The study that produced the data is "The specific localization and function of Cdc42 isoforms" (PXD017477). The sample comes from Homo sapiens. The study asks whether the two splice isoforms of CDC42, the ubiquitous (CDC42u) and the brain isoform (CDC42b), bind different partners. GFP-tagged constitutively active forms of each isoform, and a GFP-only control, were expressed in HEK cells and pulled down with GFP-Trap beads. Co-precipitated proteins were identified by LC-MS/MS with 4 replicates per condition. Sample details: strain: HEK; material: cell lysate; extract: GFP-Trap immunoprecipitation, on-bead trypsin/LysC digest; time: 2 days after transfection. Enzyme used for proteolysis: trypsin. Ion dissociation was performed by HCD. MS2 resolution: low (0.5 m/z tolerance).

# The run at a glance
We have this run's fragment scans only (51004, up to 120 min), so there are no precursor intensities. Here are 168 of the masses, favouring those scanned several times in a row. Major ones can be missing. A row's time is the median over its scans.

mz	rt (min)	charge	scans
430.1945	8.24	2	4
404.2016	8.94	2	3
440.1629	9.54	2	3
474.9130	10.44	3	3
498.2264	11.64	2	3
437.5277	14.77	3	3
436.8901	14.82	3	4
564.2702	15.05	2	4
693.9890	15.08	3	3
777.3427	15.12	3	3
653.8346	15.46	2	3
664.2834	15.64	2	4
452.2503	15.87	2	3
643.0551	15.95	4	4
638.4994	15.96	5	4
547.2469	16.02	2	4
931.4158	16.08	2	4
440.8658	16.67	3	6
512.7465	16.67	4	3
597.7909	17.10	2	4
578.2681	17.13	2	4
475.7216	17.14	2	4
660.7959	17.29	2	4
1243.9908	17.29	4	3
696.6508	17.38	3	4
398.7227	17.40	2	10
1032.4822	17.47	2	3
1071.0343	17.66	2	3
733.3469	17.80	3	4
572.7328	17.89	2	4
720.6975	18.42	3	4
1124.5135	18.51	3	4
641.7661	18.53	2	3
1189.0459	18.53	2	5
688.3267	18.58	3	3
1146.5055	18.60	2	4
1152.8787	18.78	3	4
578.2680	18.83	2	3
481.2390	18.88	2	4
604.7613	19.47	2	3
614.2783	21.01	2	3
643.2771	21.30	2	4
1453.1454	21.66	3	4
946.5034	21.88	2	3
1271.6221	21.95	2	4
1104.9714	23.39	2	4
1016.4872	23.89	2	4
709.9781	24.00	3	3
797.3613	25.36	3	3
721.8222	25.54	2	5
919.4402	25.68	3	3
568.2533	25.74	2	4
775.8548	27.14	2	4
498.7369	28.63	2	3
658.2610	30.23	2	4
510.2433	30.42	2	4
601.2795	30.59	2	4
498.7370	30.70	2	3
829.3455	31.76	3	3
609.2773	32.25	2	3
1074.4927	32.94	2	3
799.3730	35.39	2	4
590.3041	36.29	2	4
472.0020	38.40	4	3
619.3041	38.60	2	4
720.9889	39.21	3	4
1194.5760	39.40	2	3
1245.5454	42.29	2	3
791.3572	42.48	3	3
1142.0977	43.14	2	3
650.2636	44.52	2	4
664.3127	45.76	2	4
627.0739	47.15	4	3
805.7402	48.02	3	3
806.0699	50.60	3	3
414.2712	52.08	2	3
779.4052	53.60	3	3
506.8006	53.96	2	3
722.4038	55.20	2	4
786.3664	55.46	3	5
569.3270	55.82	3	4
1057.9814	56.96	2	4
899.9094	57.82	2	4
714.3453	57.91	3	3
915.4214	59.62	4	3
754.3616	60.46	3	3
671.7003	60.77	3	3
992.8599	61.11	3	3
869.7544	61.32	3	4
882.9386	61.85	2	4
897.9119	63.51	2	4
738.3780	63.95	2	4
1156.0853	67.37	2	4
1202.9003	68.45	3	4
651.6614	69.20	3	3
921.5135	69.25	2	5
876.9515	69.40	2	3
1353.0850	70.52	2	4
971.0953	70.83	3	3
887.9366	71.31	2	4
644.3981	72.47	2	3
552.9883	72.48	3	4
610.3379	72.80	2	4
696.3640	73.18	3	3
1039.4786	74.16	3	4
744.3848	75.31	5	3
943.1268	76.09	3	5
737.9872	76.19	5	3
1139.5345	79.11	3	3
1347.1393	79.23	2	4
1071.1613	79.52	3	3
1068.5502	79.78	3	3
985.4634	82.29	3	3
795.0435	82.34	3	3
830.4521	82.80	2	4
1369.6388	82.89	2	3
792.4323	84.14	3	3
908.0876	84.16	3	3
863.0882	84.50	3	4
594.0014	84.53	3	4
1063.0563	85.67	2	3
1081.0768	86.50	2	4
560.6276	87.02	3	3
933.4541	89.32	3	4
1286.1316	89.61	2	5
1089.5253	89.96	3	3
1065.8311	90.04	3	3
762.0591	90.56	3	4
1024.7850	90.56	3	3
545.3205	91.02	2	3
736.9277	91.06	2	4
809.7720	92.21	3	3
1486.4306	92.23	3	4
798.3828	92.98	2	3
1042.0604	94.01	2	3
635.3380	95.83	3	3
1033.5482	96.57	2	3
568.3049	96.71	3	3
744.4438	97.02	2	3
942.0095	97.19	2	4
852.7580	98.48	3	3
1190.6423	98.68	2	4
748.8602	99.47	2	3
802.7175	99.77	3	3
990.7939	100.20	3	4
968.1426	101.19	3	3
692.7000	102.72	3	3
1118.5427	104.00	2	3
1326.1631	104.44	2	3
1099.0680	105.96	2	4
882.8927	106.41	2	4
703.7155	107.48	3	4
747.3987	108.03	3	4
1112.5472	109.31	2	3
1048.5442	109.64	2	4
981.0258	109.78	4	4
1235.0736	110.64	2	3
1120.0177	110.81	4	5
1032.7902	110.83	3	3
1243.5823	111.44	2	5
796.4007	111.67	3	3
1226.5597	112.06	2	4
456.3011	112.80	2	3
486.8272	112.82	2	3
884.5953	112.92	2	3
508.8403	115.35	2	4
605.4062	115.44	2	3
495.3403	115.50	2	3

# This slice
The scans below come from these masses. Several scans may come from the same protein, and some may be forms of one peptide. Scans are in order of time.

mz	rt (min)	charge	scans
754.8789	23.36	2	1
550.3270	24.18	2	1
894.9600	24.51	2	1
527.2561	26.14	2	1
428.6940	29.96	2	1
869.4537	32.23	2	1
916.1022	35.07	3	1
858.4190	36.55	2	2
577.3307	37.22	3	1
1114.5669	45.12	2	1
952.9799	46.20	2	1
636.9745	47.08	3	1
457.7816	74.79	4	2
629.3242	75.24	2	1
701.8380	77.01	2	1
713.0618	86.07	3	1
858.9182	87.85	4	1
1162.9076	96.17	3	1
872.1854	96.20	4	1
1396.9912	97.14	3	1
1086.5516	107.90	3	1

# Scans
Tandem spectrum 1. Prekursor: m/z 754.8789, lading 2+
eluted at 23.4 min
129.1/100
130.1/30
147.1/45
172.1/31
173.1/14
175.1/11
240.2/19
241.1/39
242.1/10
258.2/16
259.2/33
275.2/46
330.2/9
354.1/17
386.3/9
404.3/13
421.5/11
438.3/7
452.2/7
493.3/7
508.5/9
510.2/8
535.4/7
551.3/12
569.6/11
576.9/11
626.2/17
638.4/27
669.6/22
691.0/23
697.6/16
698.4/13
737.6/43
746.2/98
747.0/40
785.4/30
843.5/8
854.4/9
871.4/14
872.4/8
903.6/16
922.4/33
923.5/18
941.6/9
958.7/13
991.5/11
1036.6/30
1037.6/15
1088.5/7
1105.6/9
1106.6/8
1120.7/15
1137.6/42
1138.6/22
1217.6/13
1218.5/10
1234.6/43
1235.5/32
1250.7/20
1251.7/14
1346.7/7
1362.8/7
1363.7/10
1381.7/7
Assigned peaks:
y1 +K	147.1
y2 +K	275.2
y3 +E	404.3
y4 +F	551.3
y5 +S	638.4
y6 +F	785.4
y7 +H	922.4
y8 +N	1036.6
y9 +T	1137.6
y9²⁺	569.6
y10 +L	1250.7
y10²⁺	626.2
y11²⁺ +S	669.6
b2 +NG	172.1
b3 +S	259.2
b8	871.4
b10 +SF	1105.6
b11 +E	1234.6
b12 +K	1362.8
y1-H2O	129.1
y2-NH3	258.2
y3-H2O	386.3
b3-H2O	241.1
b4-H2O	354.1
b8-NH3	854.4
b10-NH3	1088.5
b11-NH3	1217.6
a8	843.5
p-H2O²⁺	746.2
b8 M+1	872.4
y7 M+1	923.5
y8 M+1	1037.6
y9 M+1	1138.6
b11-NH3 M+1	1218.5
b11 M+1	1235.5
y10 M+1	1251.7
Putative peptide: NGSLTNHFSFEKK (high, 99%)

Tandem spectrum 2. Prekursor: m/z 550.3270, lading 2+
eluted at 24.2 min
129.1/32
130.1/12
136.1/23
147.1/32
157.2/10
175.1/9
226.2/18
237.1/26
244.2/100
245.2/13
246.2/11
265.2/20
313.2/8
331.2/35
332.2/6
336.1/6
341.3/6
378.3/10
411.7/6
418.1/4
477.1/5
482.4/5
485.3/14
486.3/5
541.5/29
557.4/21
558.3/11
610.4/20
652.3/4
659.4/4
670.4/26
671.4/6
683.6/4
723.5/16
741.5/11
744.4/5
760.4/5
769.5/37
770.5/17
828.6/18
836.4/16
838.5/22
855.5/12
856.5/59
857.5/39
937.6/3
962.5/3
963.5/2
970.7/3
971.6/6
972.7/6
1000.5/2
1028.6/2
Assigned peaks:
y1 +K	147.1
y2 +P	244.2
y3 +S	331.2
y9	1028.6
b3 +ALR	341.3
b5 +TD	557.4
b6 +L	670.4
b7 +V	769.5
b8 +S	856.5
y1-H2O	129.1
y2-H2O	226.2
b6-H2O	652.3
b8-H2O	838.5
a2	157.2
a8	828.6
y3-H2O or a3	313.2
y7-H2O or a7	741.5
p-H2O²⁺	541.5
b6 M+1	671.4
b7 M+1	770.5
b8 M+1	857.5
Putative peptide: ALRTDLVSPK (high, 99%)

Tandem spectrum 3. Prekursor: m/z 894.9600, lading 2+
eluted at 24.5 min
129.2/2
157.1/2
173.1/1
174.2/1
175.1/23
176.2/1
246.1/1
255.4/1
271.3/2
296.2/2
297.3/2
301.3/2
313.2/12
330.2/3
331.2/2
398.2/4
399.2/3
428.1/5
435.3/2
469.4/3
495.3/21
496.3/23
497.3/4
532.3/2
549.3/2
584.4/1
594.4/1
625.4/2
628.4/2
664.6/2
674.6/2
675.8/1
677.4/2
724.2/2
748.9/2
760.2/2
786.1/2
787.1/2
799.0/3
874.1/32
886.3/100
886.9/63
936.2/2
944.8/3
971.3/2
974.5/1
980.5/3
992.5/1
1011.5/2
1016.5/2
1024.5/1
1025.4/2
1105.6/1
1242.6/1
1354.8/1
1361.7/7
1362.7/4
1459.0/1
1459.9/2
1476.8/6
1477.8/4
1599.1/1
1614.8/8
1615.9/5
Assigned peaks:
y1 +R	175.1
y5	677.4
y11	1361.7
y12 +D	1476.8
b2 +RR	313.2
b3 +D	428.1
b11	1354.8
b2-NH3	296.2
p-H2O²⁺	886.3
y11 M+1	1362.7
y12 M+1	1477.8
Putative peptide: RRDIQQTLTQNMER (high, 99%)

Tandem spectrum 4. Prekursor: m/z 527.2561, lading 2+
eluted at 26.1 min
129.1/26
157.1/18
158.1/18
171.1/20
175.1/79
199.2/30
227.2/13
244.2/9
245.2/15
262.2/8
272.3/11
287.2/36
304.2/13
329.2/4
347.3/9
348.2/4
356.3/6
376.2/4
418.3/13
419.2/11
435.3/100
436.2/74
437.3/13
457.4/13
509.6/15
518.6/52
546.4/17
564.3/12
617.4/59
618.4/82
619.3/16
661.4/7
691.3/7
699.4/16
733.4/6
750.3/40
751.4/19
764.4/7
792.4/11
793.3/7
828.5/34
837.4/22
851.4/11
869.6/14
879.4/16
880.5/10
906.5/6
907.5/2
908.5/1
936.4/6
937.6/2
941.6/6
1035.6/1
Assigned peaks:
y1 +R	175.1
y2 +S	262.2
y5 +NGM	564.3
y6 +W	750.3
y7 +R	906.5
b2 +FR	304.2
b5 +WNG	661.4
b6 +M	792.4
b7 +S	879.4
y1-H2O	157.1
y1-NH3	158.1
y2-H2O	244.2
y2-NH3	245.2
y3-NH3	376.2
y6-NH3	733.4
b2-NH3	287.2
a6	764.4
a7	851.4
p-H2O²⁺	518.6
y6 M+1	751.4
b6 M+1	793.3
b7 M+1	880.5
y7 M+1	907.5
Putative peptide: FRWNGMSR (high, 99%)

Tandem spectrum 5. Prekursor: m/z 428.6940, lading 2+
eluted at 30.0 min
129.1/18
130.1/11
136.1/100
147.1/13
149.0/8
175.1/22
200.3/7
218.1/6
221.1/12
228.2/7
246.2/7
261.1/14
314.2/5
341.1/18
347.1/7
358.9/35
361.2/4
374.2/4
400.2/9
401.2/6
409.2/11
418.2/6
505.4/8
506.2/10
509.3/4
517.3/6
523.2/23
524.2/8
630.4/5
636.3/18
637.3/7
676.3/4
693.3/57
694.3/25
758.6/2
Assigned peaks:
y1 +R	175.1
y3 +MC	409.2
y4 +N	523.2
y5 +L	636.3
y6 +G	693.3
y6²⁺	347.1
b2 +YG	221.1
y2-NH3	261.1
y4-NH3	506.2
y6-NH3	676.3
y4 M+1	524.2
y5 M+1	637.3
y6 M+1	694.3
Putative peptide: YGLNMCR (fairly high, 90%)

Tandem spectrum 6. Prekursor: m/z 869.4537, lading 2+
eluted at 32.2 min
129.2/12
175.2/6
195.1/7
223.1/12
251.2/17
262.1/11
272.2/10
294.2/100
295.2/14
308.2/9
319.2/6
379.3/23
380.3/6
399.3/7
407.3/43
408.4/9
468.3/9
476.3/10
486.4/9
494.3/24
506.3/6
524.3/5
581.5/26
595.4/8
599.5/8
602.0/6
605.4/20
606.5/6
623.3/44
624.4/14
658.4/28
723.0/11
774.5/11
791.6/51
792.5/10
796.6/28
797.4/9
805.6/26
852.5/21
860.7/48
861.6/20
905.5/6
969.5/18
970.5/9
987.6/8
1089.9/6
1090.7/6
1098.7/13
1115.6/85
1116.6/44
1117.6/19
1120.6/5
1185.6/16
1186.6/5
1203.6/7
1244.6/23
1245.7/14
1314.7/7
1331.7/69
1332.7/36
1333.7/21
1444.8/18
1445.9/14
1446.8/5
Assigned peaks:
y2 +DK	262.1
y6	774.5
y7 +M	905.5
y9 +PL	1115.6
y10 +E	1244.6
y11 +S	1331.7
y12 +L	1444.8
y12²⁺	723.0
y13²⁺ +H	791.6
b3 +VGH	294.2
b4 +L	407.3
b5 +S	494.3
b6 +E	623.3
b14²⁺	796.6
y4-H2O	486.4
y9-NH3	1098.7
y11-NH3	1314.7
b5-H2O	476.3
b6-H2O	605.4
a4	379.3
a6	595.4
a2 or y1-H2O	129.2
p-H2O²⁺	860.7
b4 M+1	408.4
b6-H2O M+1	606.5
b6 M+1	624.4
y9 M+1	1116.6
y10 M+1	1245.7
y11 M+1	1332.7
y12 M+1	1445.9
Putative peptide: VGHLSEPLMNRLEDK (high, 99%)

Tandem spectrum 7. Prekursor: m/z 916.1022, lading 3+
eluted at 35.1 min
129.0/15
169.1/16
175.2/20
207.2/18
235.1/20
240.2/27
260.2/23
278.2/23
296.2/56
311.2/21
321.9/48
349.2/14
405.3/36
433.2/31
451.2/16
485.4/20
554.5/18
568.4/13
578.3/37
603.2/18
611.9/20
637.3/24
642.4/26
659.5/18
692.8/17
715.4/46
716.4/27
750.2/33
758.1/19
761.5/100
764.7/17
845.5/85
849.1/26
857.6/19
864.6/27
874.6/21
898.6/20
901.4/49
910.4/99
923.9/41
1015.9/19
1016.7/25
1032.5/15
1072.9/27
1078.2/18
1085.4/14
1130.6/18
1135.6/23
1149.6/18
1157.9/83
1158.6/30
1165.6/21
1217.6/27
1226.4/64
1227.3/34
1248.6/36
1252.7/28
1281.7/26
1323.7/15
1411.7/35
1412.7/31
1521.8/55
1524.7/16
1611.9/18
Assigned peaks:
y1 +R	175.2
y3 +SS	349.2
y5 +TQ	578.3
y6 +H	715.4
y7 +W	901.4
y8 +M	1032.5
y10 +SE	1248.6
y11 +Y	1411.7
y12 +I	1524.7
y13 +S	1611.9
y17²⁺	1015.9
y18²⁺ +L	1072.9
y20²⁺ +GL	1157.9
y21²⁺ +H	1226.4
b3 +GTH	296.2
b4 +H	433.2
b6 +GL	603.2
b11	1135.6
b11²⁺	568.4
b12²⁺ +S	611.9
b14²⁺ +IY	750.2
b18²⁺	1016.7
b19²⁺ +H	1085.4
b3-H2O	278.2
b13-H2O²⁺	659.5
b16-H2O²⁺	849.1
a4	405.3
b9²⁺ or y7²⁺	451.2
p-H2O³⁺	910.4
y11 M+1	1412.7
Putative peptide: GTHHGLLANPHSIYSEMWHTQSSR (high, 99%)

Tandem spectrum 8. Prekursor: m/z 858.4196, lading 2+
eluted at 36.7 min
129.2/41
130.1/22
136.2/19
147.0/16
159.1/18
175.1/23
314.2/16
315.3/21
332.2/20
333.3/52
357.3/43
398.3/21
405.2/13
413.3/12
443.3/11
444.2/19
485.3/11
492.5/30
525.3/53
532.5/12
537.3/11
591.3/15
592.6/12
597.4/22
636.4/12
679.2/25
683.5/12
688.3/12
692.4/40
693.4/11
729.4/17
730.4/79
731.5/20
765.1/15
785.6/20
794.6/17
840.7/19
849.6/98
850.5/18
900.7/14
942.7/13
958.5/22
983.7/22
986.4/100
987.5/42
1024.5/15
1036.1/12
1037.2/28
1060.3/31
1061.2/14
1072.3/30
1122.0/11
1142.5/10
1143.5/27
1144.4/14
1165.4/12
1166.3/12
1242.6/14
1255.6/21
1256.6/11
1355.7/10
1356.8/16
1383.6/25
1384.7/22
Assigned peaks:
y1 +K	147.0
y2 +W	333.3
y6	730.4
y10²⁺	597.4
b5	679.2
b8 +HGI	986.4
b11 +PTA	1255.6
b12 +Q	1383.6
b12²⁺	692.4
y1-H2O	129.2
y3-H2O	443.3
y3-NH3	444.2
a8	958.5
p-H2O²⁺	849.6
W immonium	159.1
y6 M+1	731.5
b8 M+1	987.5
b11 M+1	1256.6
b12 M+1	1384.7
Putative peptide: EFMDRHGIPTAQWK (high, 99%)

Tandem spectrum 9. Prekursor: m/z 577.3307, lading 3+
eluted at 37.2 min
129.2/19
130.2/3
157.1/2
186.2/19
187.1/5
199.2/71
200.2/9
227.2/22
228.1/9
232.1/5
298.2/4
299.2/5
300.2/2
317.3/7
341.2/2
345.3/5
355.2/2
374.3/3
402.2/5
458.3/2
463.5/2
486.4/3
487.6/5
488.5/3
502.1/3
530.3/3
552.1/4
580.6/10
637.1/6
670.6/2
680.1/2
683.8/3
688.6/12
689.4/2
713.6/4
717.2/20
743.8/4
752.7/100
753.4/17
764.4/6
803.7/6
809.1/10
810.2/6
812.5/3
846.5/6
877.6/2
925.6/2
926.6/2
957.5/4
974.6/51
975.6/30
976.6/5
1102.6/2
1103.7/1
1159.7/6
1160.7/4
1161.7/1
Assigned peaks:
y6	764.4
y7 +L	877.6
y8 +P	974.6
y9 +K	1102.6
y9²⁺	552.1
y10 +G	1159.7
y10²⁺	580.6
y11²⁺ +I	637.1
y12²⁺ +C	688.6
y13²⁺ +G	717.2
y14²⁺ +A	752.7
y15²⁺ +I	809.1
b2 +LI	227.2
b3 +A	298.2
b4 +G	355.2
b5 +C	458.3
y1-H2O	129.2
y8-NH3	957.5
a2	199.2
y8 M+1	975.6
y10 M+1	1160.7
Putative peptide: LIAGCIGKPLGEQFRK (fairly high, 90%)

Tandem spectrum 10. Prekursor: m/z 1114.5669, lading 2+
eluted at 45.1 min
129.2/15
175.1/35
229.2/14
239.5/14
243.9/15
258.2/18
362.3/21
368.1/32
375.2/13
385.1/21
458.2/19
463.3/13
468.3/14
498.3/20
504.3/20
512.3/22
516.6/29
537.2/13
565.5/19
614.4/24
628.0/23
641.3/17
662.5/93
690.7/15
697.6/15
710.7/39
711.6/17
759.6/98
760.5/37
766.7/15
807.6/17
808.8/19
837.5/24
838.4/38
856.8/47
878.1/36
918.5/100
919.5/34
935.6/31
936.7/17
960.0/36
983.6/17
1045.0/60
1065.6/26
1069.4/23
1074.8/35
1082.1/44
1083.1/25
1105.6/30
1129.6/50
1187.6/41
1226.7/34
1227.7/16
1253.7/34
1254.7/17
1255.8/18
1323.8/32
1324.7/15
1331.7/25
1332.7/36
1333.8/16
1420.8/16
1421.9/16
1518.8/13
Assigned peaks:
y4	362.3
y10	838.4
y11 +P	935.6
y11²⁺	468.3
y13 +PP	1129.6
y13²⁺	565.5
y14 +P	1226.7
y15 +P	1323.8
y15²⁺	662.5
y16 +P	1420.8
y17²⁺ +P	759.6
y19²⁺ +PP	856.8
b3 +QQQ	385.1
b7	807.6
y1-H2O	129.2
y6-H2O	458.2
b3-NH3	368.1
b4-H2O	498.3
b9-H2O	983.6
a2	229.2
y11 M+1	936.7
y14 M+1	1227.7
y15 M+1	1324.7
y16 M+1	1421.9
Putative peptide: QQQMPPPPPPPPPPPPAGGTGGK at M+1 (low, 40%)

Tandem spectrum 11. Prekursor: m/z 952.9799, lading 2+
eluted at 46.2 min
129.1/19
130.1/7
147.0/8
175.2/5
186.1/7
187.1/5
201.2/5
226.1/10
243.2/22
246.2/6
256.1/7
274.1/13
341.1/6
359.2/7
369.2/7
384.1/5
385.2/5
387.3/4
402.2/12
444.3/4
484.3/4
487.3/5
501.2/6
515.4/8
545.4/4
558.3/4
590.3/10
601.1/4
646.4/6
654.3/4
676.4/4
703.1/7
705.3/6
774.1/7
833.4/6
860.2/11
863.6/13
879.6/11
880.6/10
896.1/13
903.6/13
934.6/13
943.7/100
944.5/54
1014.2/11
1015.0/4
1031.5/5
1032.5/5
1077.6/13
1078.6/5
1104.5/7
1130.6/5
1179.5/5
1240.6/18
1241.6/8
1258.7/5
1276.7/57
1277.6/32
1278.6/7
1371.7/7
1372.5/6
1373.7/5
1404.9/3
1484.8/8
Assigned peaks:
y1 +K	147.0
y6	705.3
y7 +Q	833.4
y9 +AQ	1032.5
y10 +F	1179.5
y10²⁺	590.3
y11 +P	1276.7
y12 +K	1404.9
y12²⁺	703.1
y15²⁺ +SIN	860.2
b3 +ADS	274.1
b4 +I	387.3
b5 +N	501.2
y1-H2O	129.1
y11-H2O	1258.7
b3-H2O	256.1
b4-H2O	369.2
b5-NH3	484.3
p-H2O²⁺	943.7
y11 M+1	1277.6
Putative peptide: ADSINKPFAQQCQDLVK (fairly high, 90%)

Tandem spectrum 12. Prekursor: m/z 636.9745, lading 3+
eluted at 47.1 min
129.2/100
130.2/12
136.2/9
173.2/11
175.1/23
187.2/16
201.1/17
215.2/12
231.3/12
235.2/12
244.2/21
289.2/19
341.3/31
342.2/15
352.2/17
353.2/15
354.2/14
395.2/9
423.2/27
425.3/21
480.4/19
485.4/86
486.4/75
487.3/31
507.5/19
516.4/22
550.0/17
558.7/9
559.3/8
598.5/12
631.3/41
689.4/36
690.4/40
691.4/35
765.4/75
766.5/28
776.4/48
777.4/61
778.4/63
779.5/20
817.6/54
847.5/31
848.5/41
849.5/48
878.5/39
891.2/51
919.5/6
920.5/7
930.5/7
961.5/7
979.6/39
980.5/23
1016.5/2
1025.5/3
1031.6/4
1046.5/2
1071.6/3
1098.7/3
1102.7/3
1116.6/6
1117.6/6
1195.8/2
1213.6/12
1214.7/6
Assigned peaks:
y1 +R	175.1
y4 +FGT	480.4
y7 +GVE	765.4
y8 +I	878.5
y9 +T	979.6
y10 +H	1116.6
y10²⁺	558.7
y11 +P	1213.6
y16²⁺	891.2
b8	930.5
b9 +T	1031.6
b9²⁺	516.4
y9-H2O	961.5
y10-H2O	1098.7
y10-H2O²⁺	550.0
y11-H2O	1195.8
y11-H2O²⁺	598.5
b9-H2O²⁺	507.5
y15²⁺ or b15²⁺	817.6
p-H2O³⁺	631.3
y7 M+1	766.5
y9 M+1	980.5
y11 M+1	1214.7
Putative peptide: KFMADCPHTIGVEFGTR (fairly high, 90%)

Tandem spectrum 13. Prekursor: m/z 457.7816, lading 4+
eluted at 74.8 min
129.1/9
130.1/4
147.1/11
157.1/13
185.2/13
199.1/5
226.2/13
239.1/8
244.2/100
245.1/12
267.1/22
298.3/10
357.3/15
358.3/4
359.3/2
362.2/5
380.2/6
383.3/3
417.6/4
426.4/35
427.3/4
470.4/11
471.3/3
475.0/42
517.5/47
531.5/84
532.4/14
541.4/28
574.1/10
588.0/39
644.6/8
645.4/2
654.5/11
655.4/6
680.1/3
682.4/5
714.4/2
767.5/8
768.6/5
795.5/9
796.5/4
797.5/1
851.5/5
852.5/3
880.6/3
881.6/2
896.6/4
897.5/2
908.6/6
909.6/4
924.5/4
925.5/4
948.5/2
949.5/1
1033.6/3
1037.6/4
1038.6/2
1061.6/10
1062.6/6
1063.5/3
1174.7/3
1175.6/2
Assigned peaks:
y1 +K	147.1
y2 +P	244.2
y3 +I	357.3
y4 +I	470.4
y5 +A	541.4
y6 +L	654.5
y7 +L	767.5
y8 +L	880.6
b2 +HE	267.1
b3 +I	380.2
b7	851.5
b7²⁺	426.4
b8 +P	948.5
b8²⁺	475.0
b9 +L	1061.6
b9²⁺	531.5
b10 +L	1174.7
b10²⁺	588.0
b11²⁺ +L	644.6
b12²⁺ +A	680.1
y1-H2O	129.1
y2-H2O	226.2
b3-H2O	362.2
a2	239.1
y3 M+1	358.3
y4 M+1	471.3
y6 M+1	655.4
y7 M+1	768.6
b7 M+1	852.5
y8 M+1	881.6
b8 M+1	949.5
b9 M+1	1062.6
b10 M+1	1175.6
Putative peptide: HEILSRDPLLLAIIPK (high, 99%)

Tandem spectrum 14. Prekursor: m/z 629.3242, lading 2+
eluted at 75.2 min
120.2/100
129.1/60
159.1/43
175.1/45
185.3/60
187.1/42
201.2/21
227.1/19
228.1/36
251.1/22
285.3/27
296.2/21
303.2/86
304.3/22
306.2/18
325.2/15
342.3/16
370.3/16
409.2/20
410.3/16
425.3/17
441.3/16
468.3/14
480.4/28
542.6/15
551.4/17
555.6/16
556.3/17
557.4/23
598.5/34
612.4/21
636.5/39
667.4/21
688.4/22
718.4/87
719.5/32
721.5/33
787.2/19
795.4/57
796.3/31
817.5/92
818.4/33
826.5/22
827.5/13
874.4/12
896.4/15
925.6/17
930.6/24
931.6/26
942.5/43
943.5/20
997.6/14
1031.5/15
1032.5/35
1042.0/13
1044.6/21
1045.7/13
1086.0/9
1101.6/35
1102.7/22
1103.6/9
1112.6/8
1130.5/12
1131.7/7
Assigned peaks:
y1 +R	175.1
y2 +Q	303.2
y5 +EQQ	688.4
y6 +E	817.5
y6²⁺	409.2
y8 +QR	1101.6
y8²⁺	551.4
b2 +RQ	285.3
b3 +R	441.3
a1	129.1
b8²⁺ or y8-H2O²⁺	542.6
y6 M+1	818.4
y8 M+1	1102.7
Putative peptide: RQREEQQQR (high, 98%)

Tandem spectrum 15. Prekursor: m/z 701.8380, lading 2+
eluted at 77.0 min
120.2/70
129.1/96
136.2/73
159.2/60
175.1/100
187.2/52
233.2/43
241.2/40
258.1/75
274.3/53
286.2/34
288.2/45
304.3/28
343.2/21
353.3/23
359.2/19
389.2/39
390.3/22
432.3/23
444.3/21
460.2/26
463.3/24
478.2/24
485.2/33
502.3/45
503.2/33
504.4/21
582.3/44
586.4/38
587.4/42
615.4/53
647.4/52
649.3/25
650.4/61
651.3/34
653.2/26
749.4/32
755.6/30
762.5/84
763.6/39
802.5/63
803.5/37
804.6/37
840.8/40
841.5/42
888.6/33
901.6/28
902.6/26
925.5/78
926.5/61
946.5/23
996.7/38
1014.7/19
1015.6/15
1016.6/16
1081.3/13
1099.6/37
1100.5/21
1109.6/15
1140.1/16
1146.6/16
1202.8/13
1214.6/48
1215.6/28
Assigned peaks:
y1 +R	175.1
y3 +VD	389.2
y4 +L	502.3
y5 +I	615.4
y6 +F	762.5
y7 +Y	925.5
y7²⁺	463.3
y8 +A	996.7
y9 +C	1099.6
y10 +D	1214.6
b3 +TSD	304.3
b5 +CA	478.2
b3-H2O	286.2
b5-H2O	460.2
F immonium	120.2
Y immonium	136.2
y6 M+1	763.6
y9 M+1	1100.5
y10 M+1	1215.6
Putative peptide: TSDCAYFILVDR (fairly high, 90%)

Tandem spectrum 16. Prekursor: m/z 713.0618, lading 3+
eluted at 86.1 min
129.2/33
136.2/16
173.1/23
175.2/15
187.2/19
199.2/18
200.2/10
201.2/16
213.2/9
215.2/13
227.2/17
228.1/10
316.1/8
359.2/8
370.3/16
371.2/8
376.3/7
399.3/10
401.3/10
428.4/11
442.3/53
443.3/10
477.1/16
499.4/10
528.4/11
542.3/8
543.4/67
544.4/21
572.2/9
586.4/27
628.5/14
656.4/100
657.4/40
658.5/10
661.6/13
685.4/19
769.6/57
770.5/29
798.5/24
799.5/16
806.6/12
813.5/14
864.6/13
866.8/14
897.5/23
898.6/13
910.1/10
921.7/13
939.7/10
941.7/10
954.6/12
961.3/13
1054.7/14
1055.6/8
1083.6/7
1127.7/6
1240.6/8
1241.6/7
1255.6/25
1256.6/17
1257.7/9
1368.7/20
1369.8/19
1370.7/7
Assigned peaks:
y1 +R	175.2
y3²⁺ +LG	173.1
y4 +P	442.3
y5 +T	543.4
y6 +L	656.4
y7 +I	769.6
y9 +GL	939.7
y10 +D	1054.7
y12 +GE	1240.6
b2²⁺ +KQ	129.2
b3 +L	370.3
b6 +PDC	685.4
b7 +I	798.5
b9 +VG	954.6
b10 +E	1083.6
b10²⁺	542.3
b12 +DG	1255.6
b12²⁺	628.5
b13 +L	1368.7
y2-NH3	215.2
y7-H2O²⁺	376.3
y8-H2O	864.6
y9-H2O	921.7
y4 M+1	443.3
y5 M+1	544.4
y6 M+1	657.4
y7 M+1	770.5
y10 M+1	1055.6
y12 M+1	1241.6
b12 M+1	1256.6
b13 M+1	1369.8
Putative peptide: KQLPDCIVGEDGLILTPLGR (fairly high, 90%)

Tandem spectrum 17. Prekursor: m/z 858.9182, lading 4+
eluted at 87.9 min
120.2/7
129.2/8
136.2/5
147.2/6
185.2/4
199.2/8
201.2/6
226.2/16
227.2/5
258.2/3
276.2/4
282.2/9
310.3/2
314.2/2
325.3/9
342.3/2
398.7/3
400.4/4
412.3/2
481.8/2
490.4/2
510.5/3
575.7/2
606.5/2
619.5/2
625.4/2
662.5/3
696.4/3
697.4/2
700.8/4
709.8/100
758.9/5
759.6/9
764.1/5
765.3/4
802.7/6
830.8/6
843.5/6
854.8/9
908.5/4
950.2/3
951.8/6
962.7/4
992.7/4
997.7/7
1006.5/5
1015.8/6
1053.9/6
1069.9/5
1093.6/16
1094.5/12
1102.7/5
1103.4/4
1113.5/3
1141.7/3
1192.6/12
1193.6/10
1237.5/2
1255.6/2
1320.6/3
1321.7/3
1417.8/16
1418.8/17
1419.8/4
Assigned peaks:
y1 +K	147.2
y2 +E	276.2
y4 +LT	490.4
y6 +GD	662.5
y7²⁺ +H	400.4
y8²⁺ +Y	481.8
y9 +M	1093.6
y11 +SG	1237.5
y17²⁺	951.8
b3 +LLD	342.3
b11	1255.6
y1-H2O	129.2
y2-H2O	258.2
b6-NH3	696.4
a2	199.2
a3	314.2
F immonium	120.2
Y immonium	136.2
y9 M+1	1094.5
Putative peptide: LLDENKDSLINFKEFVTGMSGMYHGDLTEK at M+1 (fairly high, 85%)

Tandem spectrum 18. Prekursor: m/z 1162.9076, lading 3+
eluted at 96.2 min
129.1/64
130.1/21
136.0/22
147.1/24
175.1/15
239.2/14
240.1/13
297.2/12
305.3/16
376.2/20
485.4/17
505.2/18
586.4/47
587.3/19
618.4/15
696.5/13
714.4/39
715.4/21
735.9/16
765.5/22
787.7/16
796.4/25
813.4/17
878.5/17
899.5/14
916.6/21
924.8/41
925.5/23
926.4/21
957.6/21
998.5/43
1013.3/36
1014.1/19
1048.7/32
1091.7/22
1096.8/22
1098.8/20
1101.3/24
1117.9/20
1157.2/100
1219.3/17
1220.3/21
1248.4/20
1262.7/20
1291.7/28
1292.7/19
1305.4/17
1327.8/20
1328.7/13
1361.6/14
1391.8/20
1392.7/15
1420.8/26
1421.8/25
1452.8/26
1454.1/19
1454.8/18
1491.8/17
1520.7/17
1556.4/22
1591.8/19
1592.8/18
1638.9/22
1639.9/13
Assigned peaks:
y1 +K	147.1
y3 +SA	305.3
y4 +A	376.2
y5 +E	505.2
y6 +L	618.4
y7 +F	765.5
y8 +L	878.5
y10 +GL	1048.7
y12 +EN	1291.7
y13 +E	1420.8
y14 +A	1491.8
y15 +F	1638.9
b8	899.5
b9 +V	998.5
b11 +TY	1262.7
b12 +E	1391.8
b12²⁺	696.5
b13 +E	1520.7
b16²⁺ +AKQ	924.8
b21³⁺	813.4
b22²⁺ +G	1248.4
b24²⁺ +LL	1361.6
y1-H2O	129.1
b14²⁺ or y21³⁺	796.4
Y immonium	136.0
y12 M+1	1292.7
b12 M+1	1392.7
y13 M+1	1421.8
y15 M+1	1639.9
Putative peptide: ADLEAQRDVTYEEAKQFAEENGLLFLEASAK at M+1 (low, 55%) / ADLEAQRDVTYEEAKQFAEEN[Deamidated]GLLFLEASAK (very low, 20%) / ADLEAQRDVTYEEAKQ[Deamidated]FAEENGLLFLEASAK (very low, 15%)

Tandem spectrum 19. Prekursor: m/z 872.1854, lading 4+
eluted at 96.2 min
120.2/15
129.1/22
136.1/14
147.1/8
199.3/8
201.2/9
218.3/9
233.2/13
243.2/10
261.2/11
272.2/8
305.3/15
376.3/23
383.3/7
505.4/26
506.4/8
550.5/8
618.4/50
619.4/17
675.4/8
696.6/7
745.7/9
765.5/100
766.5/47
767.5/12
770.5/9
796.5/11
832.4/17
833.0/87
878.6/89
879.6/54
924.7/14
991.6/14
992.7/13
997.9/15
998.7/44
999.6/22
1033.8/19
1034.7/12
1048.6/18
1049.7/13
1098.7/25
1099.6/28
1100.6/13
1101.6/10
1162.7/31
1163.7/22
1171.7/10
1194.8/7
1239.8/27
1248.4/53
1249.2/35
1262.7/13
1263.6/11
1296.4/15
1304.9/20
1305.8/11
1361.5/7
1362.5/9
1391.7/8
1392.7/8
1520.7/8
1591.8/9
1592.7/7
Assigned peaks:
y1 +K	147.1
y2 +A	218.3
y3 +S	305.3
y4 +A	376.3
y5 +E	505.4
y6 +L	618.4
y7 +F	765.5
y7²⁺	383.3
y8 +L	878.6
y9 +L	991.6
y10 +G	1048.6
y11 +N	1162.7
b10	1099.6
b10²⁺	550.5
b11 +Y	1262.7
b12 +E	1391.7
b12²⁺	696.6
b13 +E	1520.7
b14 +A	1591.8
b16²⁺ +KQ	924.7
b17²⁺ +F	997.9
b18²⁺ +A	1033.8
b22²⁺	1248.4
b23²⁺ +L	1304.9
b24²⁺ +L	1361.5
y1-H2O	129.1
y2-NH3	201.2
a3	272.2
b14²⁺ or y21³⁺	796.5
F immonium	120.2
Y immonium	136.1
y5 M+1	506.4
y6 M+1	619.4
y7 M+1	766.5
y8 M+1	879.6
y10 M+1	1049.7
b10 M+1	1100.6
y11 M+1	1163.7
b11 M+1	1263.6
b12 M+1	1392.7
b14 M+1	1592.7
Putative peptide: ADLEAQRDVTYEEAKQFAEENGLLFLEASAK (high, 99%)

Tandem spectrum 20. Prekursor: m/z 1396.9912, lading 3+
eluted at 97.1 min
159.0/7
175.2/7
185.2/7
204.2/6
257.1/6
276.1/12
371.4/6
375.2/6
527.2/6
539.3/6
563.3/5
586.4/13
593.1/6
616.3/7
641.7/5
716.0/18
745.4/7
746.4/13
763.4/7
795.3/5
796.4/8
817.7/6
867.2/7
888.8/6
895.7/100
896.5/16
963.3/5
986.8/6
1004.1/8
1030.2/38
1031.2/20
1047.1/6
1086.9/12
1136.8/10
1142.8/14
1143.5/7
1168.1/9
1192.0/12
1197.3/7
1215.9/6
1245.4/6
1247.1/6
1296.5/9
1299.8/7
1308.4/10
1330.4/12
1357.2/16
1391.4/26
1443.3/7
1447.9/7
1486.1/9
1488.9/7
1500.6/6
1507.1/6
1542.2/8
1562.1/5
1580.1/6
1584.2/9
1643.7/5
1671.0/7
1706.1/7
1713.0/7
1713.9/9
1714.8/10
Assigned peaks:
y1 +R	175.2
y2 +T	276.1
y13²⁺	716.0
y16²⁺ +PFD	895.7
y19²⁺ +PGD	1030.2
y20²⁺ +L	1086.9
y23³⁺ +WQI	867.2
b7	616.3
b8 +F	763.4
b15²⁺	795.3
y30-H2O³⁺	1136.8
b6-H2O	527.2
b8-H2O	745.4
b8-NH3	746.4
y31³⁺ or b22-NH3²⁺	1192.0
W immonium	159.0
Putative peptide: SNTGGQAFPQCVFDHWQILPGDPFDNSSRPSQVVAETR at M+1 (very low, 20%) / SNTGGQAFPQCVFDHWQILPGDPFDN[+0.9840]SSRPSQVVAETR (very low, 10%)

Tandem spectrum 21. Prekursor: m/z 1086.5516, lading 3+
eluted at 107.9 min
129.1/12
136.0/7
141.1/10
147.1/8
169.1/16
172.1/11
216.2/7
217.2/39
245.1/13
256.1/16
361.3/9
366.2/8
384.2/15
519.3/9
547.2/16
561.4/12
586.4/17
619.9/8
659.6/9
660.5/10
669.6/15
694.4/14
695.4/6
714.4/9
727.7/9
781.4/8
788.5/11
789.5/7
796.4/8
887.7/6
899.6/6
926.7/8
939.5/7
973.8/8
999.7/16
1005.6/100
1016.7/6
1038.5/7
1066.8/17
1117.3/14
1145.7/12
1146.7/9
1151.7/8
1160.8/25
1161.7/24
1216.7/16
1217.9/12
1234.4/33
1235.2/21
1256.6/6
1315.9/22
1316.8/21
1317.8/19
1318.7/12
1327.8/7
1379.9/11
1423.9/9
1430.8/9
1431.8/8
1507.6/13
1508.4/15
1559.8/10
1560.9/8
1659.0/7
Assigned peaks:
y1 +K	147.1
y3 +TI	361.3
y5 +AE	561.4
y6 +V	660.5
y7 +K	788.5
y8 +V	887.7
y9 +E	1016.7
y10 +E	1145.7
y11 +A	1216.7
y12²⁺ +T	659.6
y13 +L	1430.8
y14 +E	1559.8
y15 +V	1659.0
y18²⁺ +TSV	973.8
y19²⁺ +E	1038.5
y20²⁺ +G	1066.8
y21²⁺ +T	1117.3
y22²⁺ +S	1160.8
y23²⁺ +F	1234.4
y24²⁺ +Y	1315.9
y25²⁺ +Q	1379.9
y28²⁺ +PAS	1507.6
y28³⁺	1005.6
b2 +MI	245.1
y1-H2O	129.1
y22-H2O²⁺	1151.7
a2	217.2
Y immonium	136.0
y10 M+1	1146.7
y11 M+1	1217.9
y13 M+1	1431.8
y14 M+1	1560.9
Putative peptide: MIPASQYFSTGETSVVELTAEEVKVAETIK (high, 99%)

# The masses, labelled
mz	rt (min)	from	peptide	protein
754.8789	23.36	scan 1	NGSLTNHFSFEKK	GART
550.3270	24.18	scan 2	ALRTDLVSPK	SMPD4
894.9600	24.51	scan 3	RRDIQQTLTQNMER	XPO5
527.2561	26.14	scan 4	FRWNGMSR	XPO5
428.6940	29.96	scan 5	YGLNMCR	RPS29
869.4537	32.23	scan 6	VGHLSEPLMNRLEDK	TBRG4
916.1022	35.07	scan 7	GTHHGLLANPHSIYSEMWHTQSSR	ABCB7
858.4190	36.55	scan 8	EFMDRHGIPTAQWK	GART
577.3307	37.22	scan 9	LIAGCIGKPLGEQFRK	XPO5
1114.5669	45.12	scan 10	QQQMPPPPPPPPPPPPAGGTGGK at M+1 (only a guess)	IRS4, if the peptide is right
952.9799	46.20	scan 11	ADSINKPFAQQCQDLVK	SMPD4
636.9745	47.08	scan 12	KFMADCPHTIGVEFGTR	RAB14
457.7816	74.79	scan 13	HEILSRDPLLLAIIPK	XPO5
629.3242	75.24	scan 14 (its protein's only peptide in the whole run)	RQREEQQQR	ANKZF1 (rests on one peptide)
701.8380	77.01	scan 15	TSDCAYFILVDR	SMPD4
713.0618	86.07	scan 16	KQLPDCIVGEDGLILTPLGR	SMPD4
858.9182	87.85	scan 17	LLDENKDSLINFKEFVTGMSGMYHGDLTEK at M+1	TBC1D9B
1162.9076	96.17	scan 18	ADLEAQRDVTYEEAKQFAEENGLLFLEASAK at M+1 (modification uncertain)	RAB14
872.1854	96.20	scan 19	ADLEAQRDVTYEEAKQFAEENGLLFLEASAK	RAB14
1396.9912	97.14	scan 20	SNTGGQAFPQCVFDHWQILPGDPFDNSSRPSQVVAETR at M+1 (only a guess)	EEF2, if the peptide is right
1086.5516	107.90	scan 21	MIPASQYFSTGETSVVELTAEEVKVAETIK	ALDH1L2

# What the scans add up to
- Scans 1 and 8: 2 peptides of Trifunctional purine biosynthetic protein adenosine-3 (GART, P22102). These scans cover residues 112-125 and 794-806 of its 1010 residues.
- Scans 2, 11, 15 and 16: 4 peptides of Sphingomyelin phosphodiesterase 4 (SMPD4, Q9NXE4). These scans cover residues 57-73, 218-229, 491-500 and 693-712 of its 866 residues.
- Scans 3, 4, 9 and 13: 4 peptides of Exportin-5 (XPO5, Q9HAV4). These scans cover residues 77-84, 175-188, 381-396 and 1153-1168 of its 1204 residues.
- Scans 12, 18 and 19: 2 peptides of Ras-related protein Rab-14 (RAB14, P61106). These scans cover residues 35-51 and 126-156 of its 215 residues.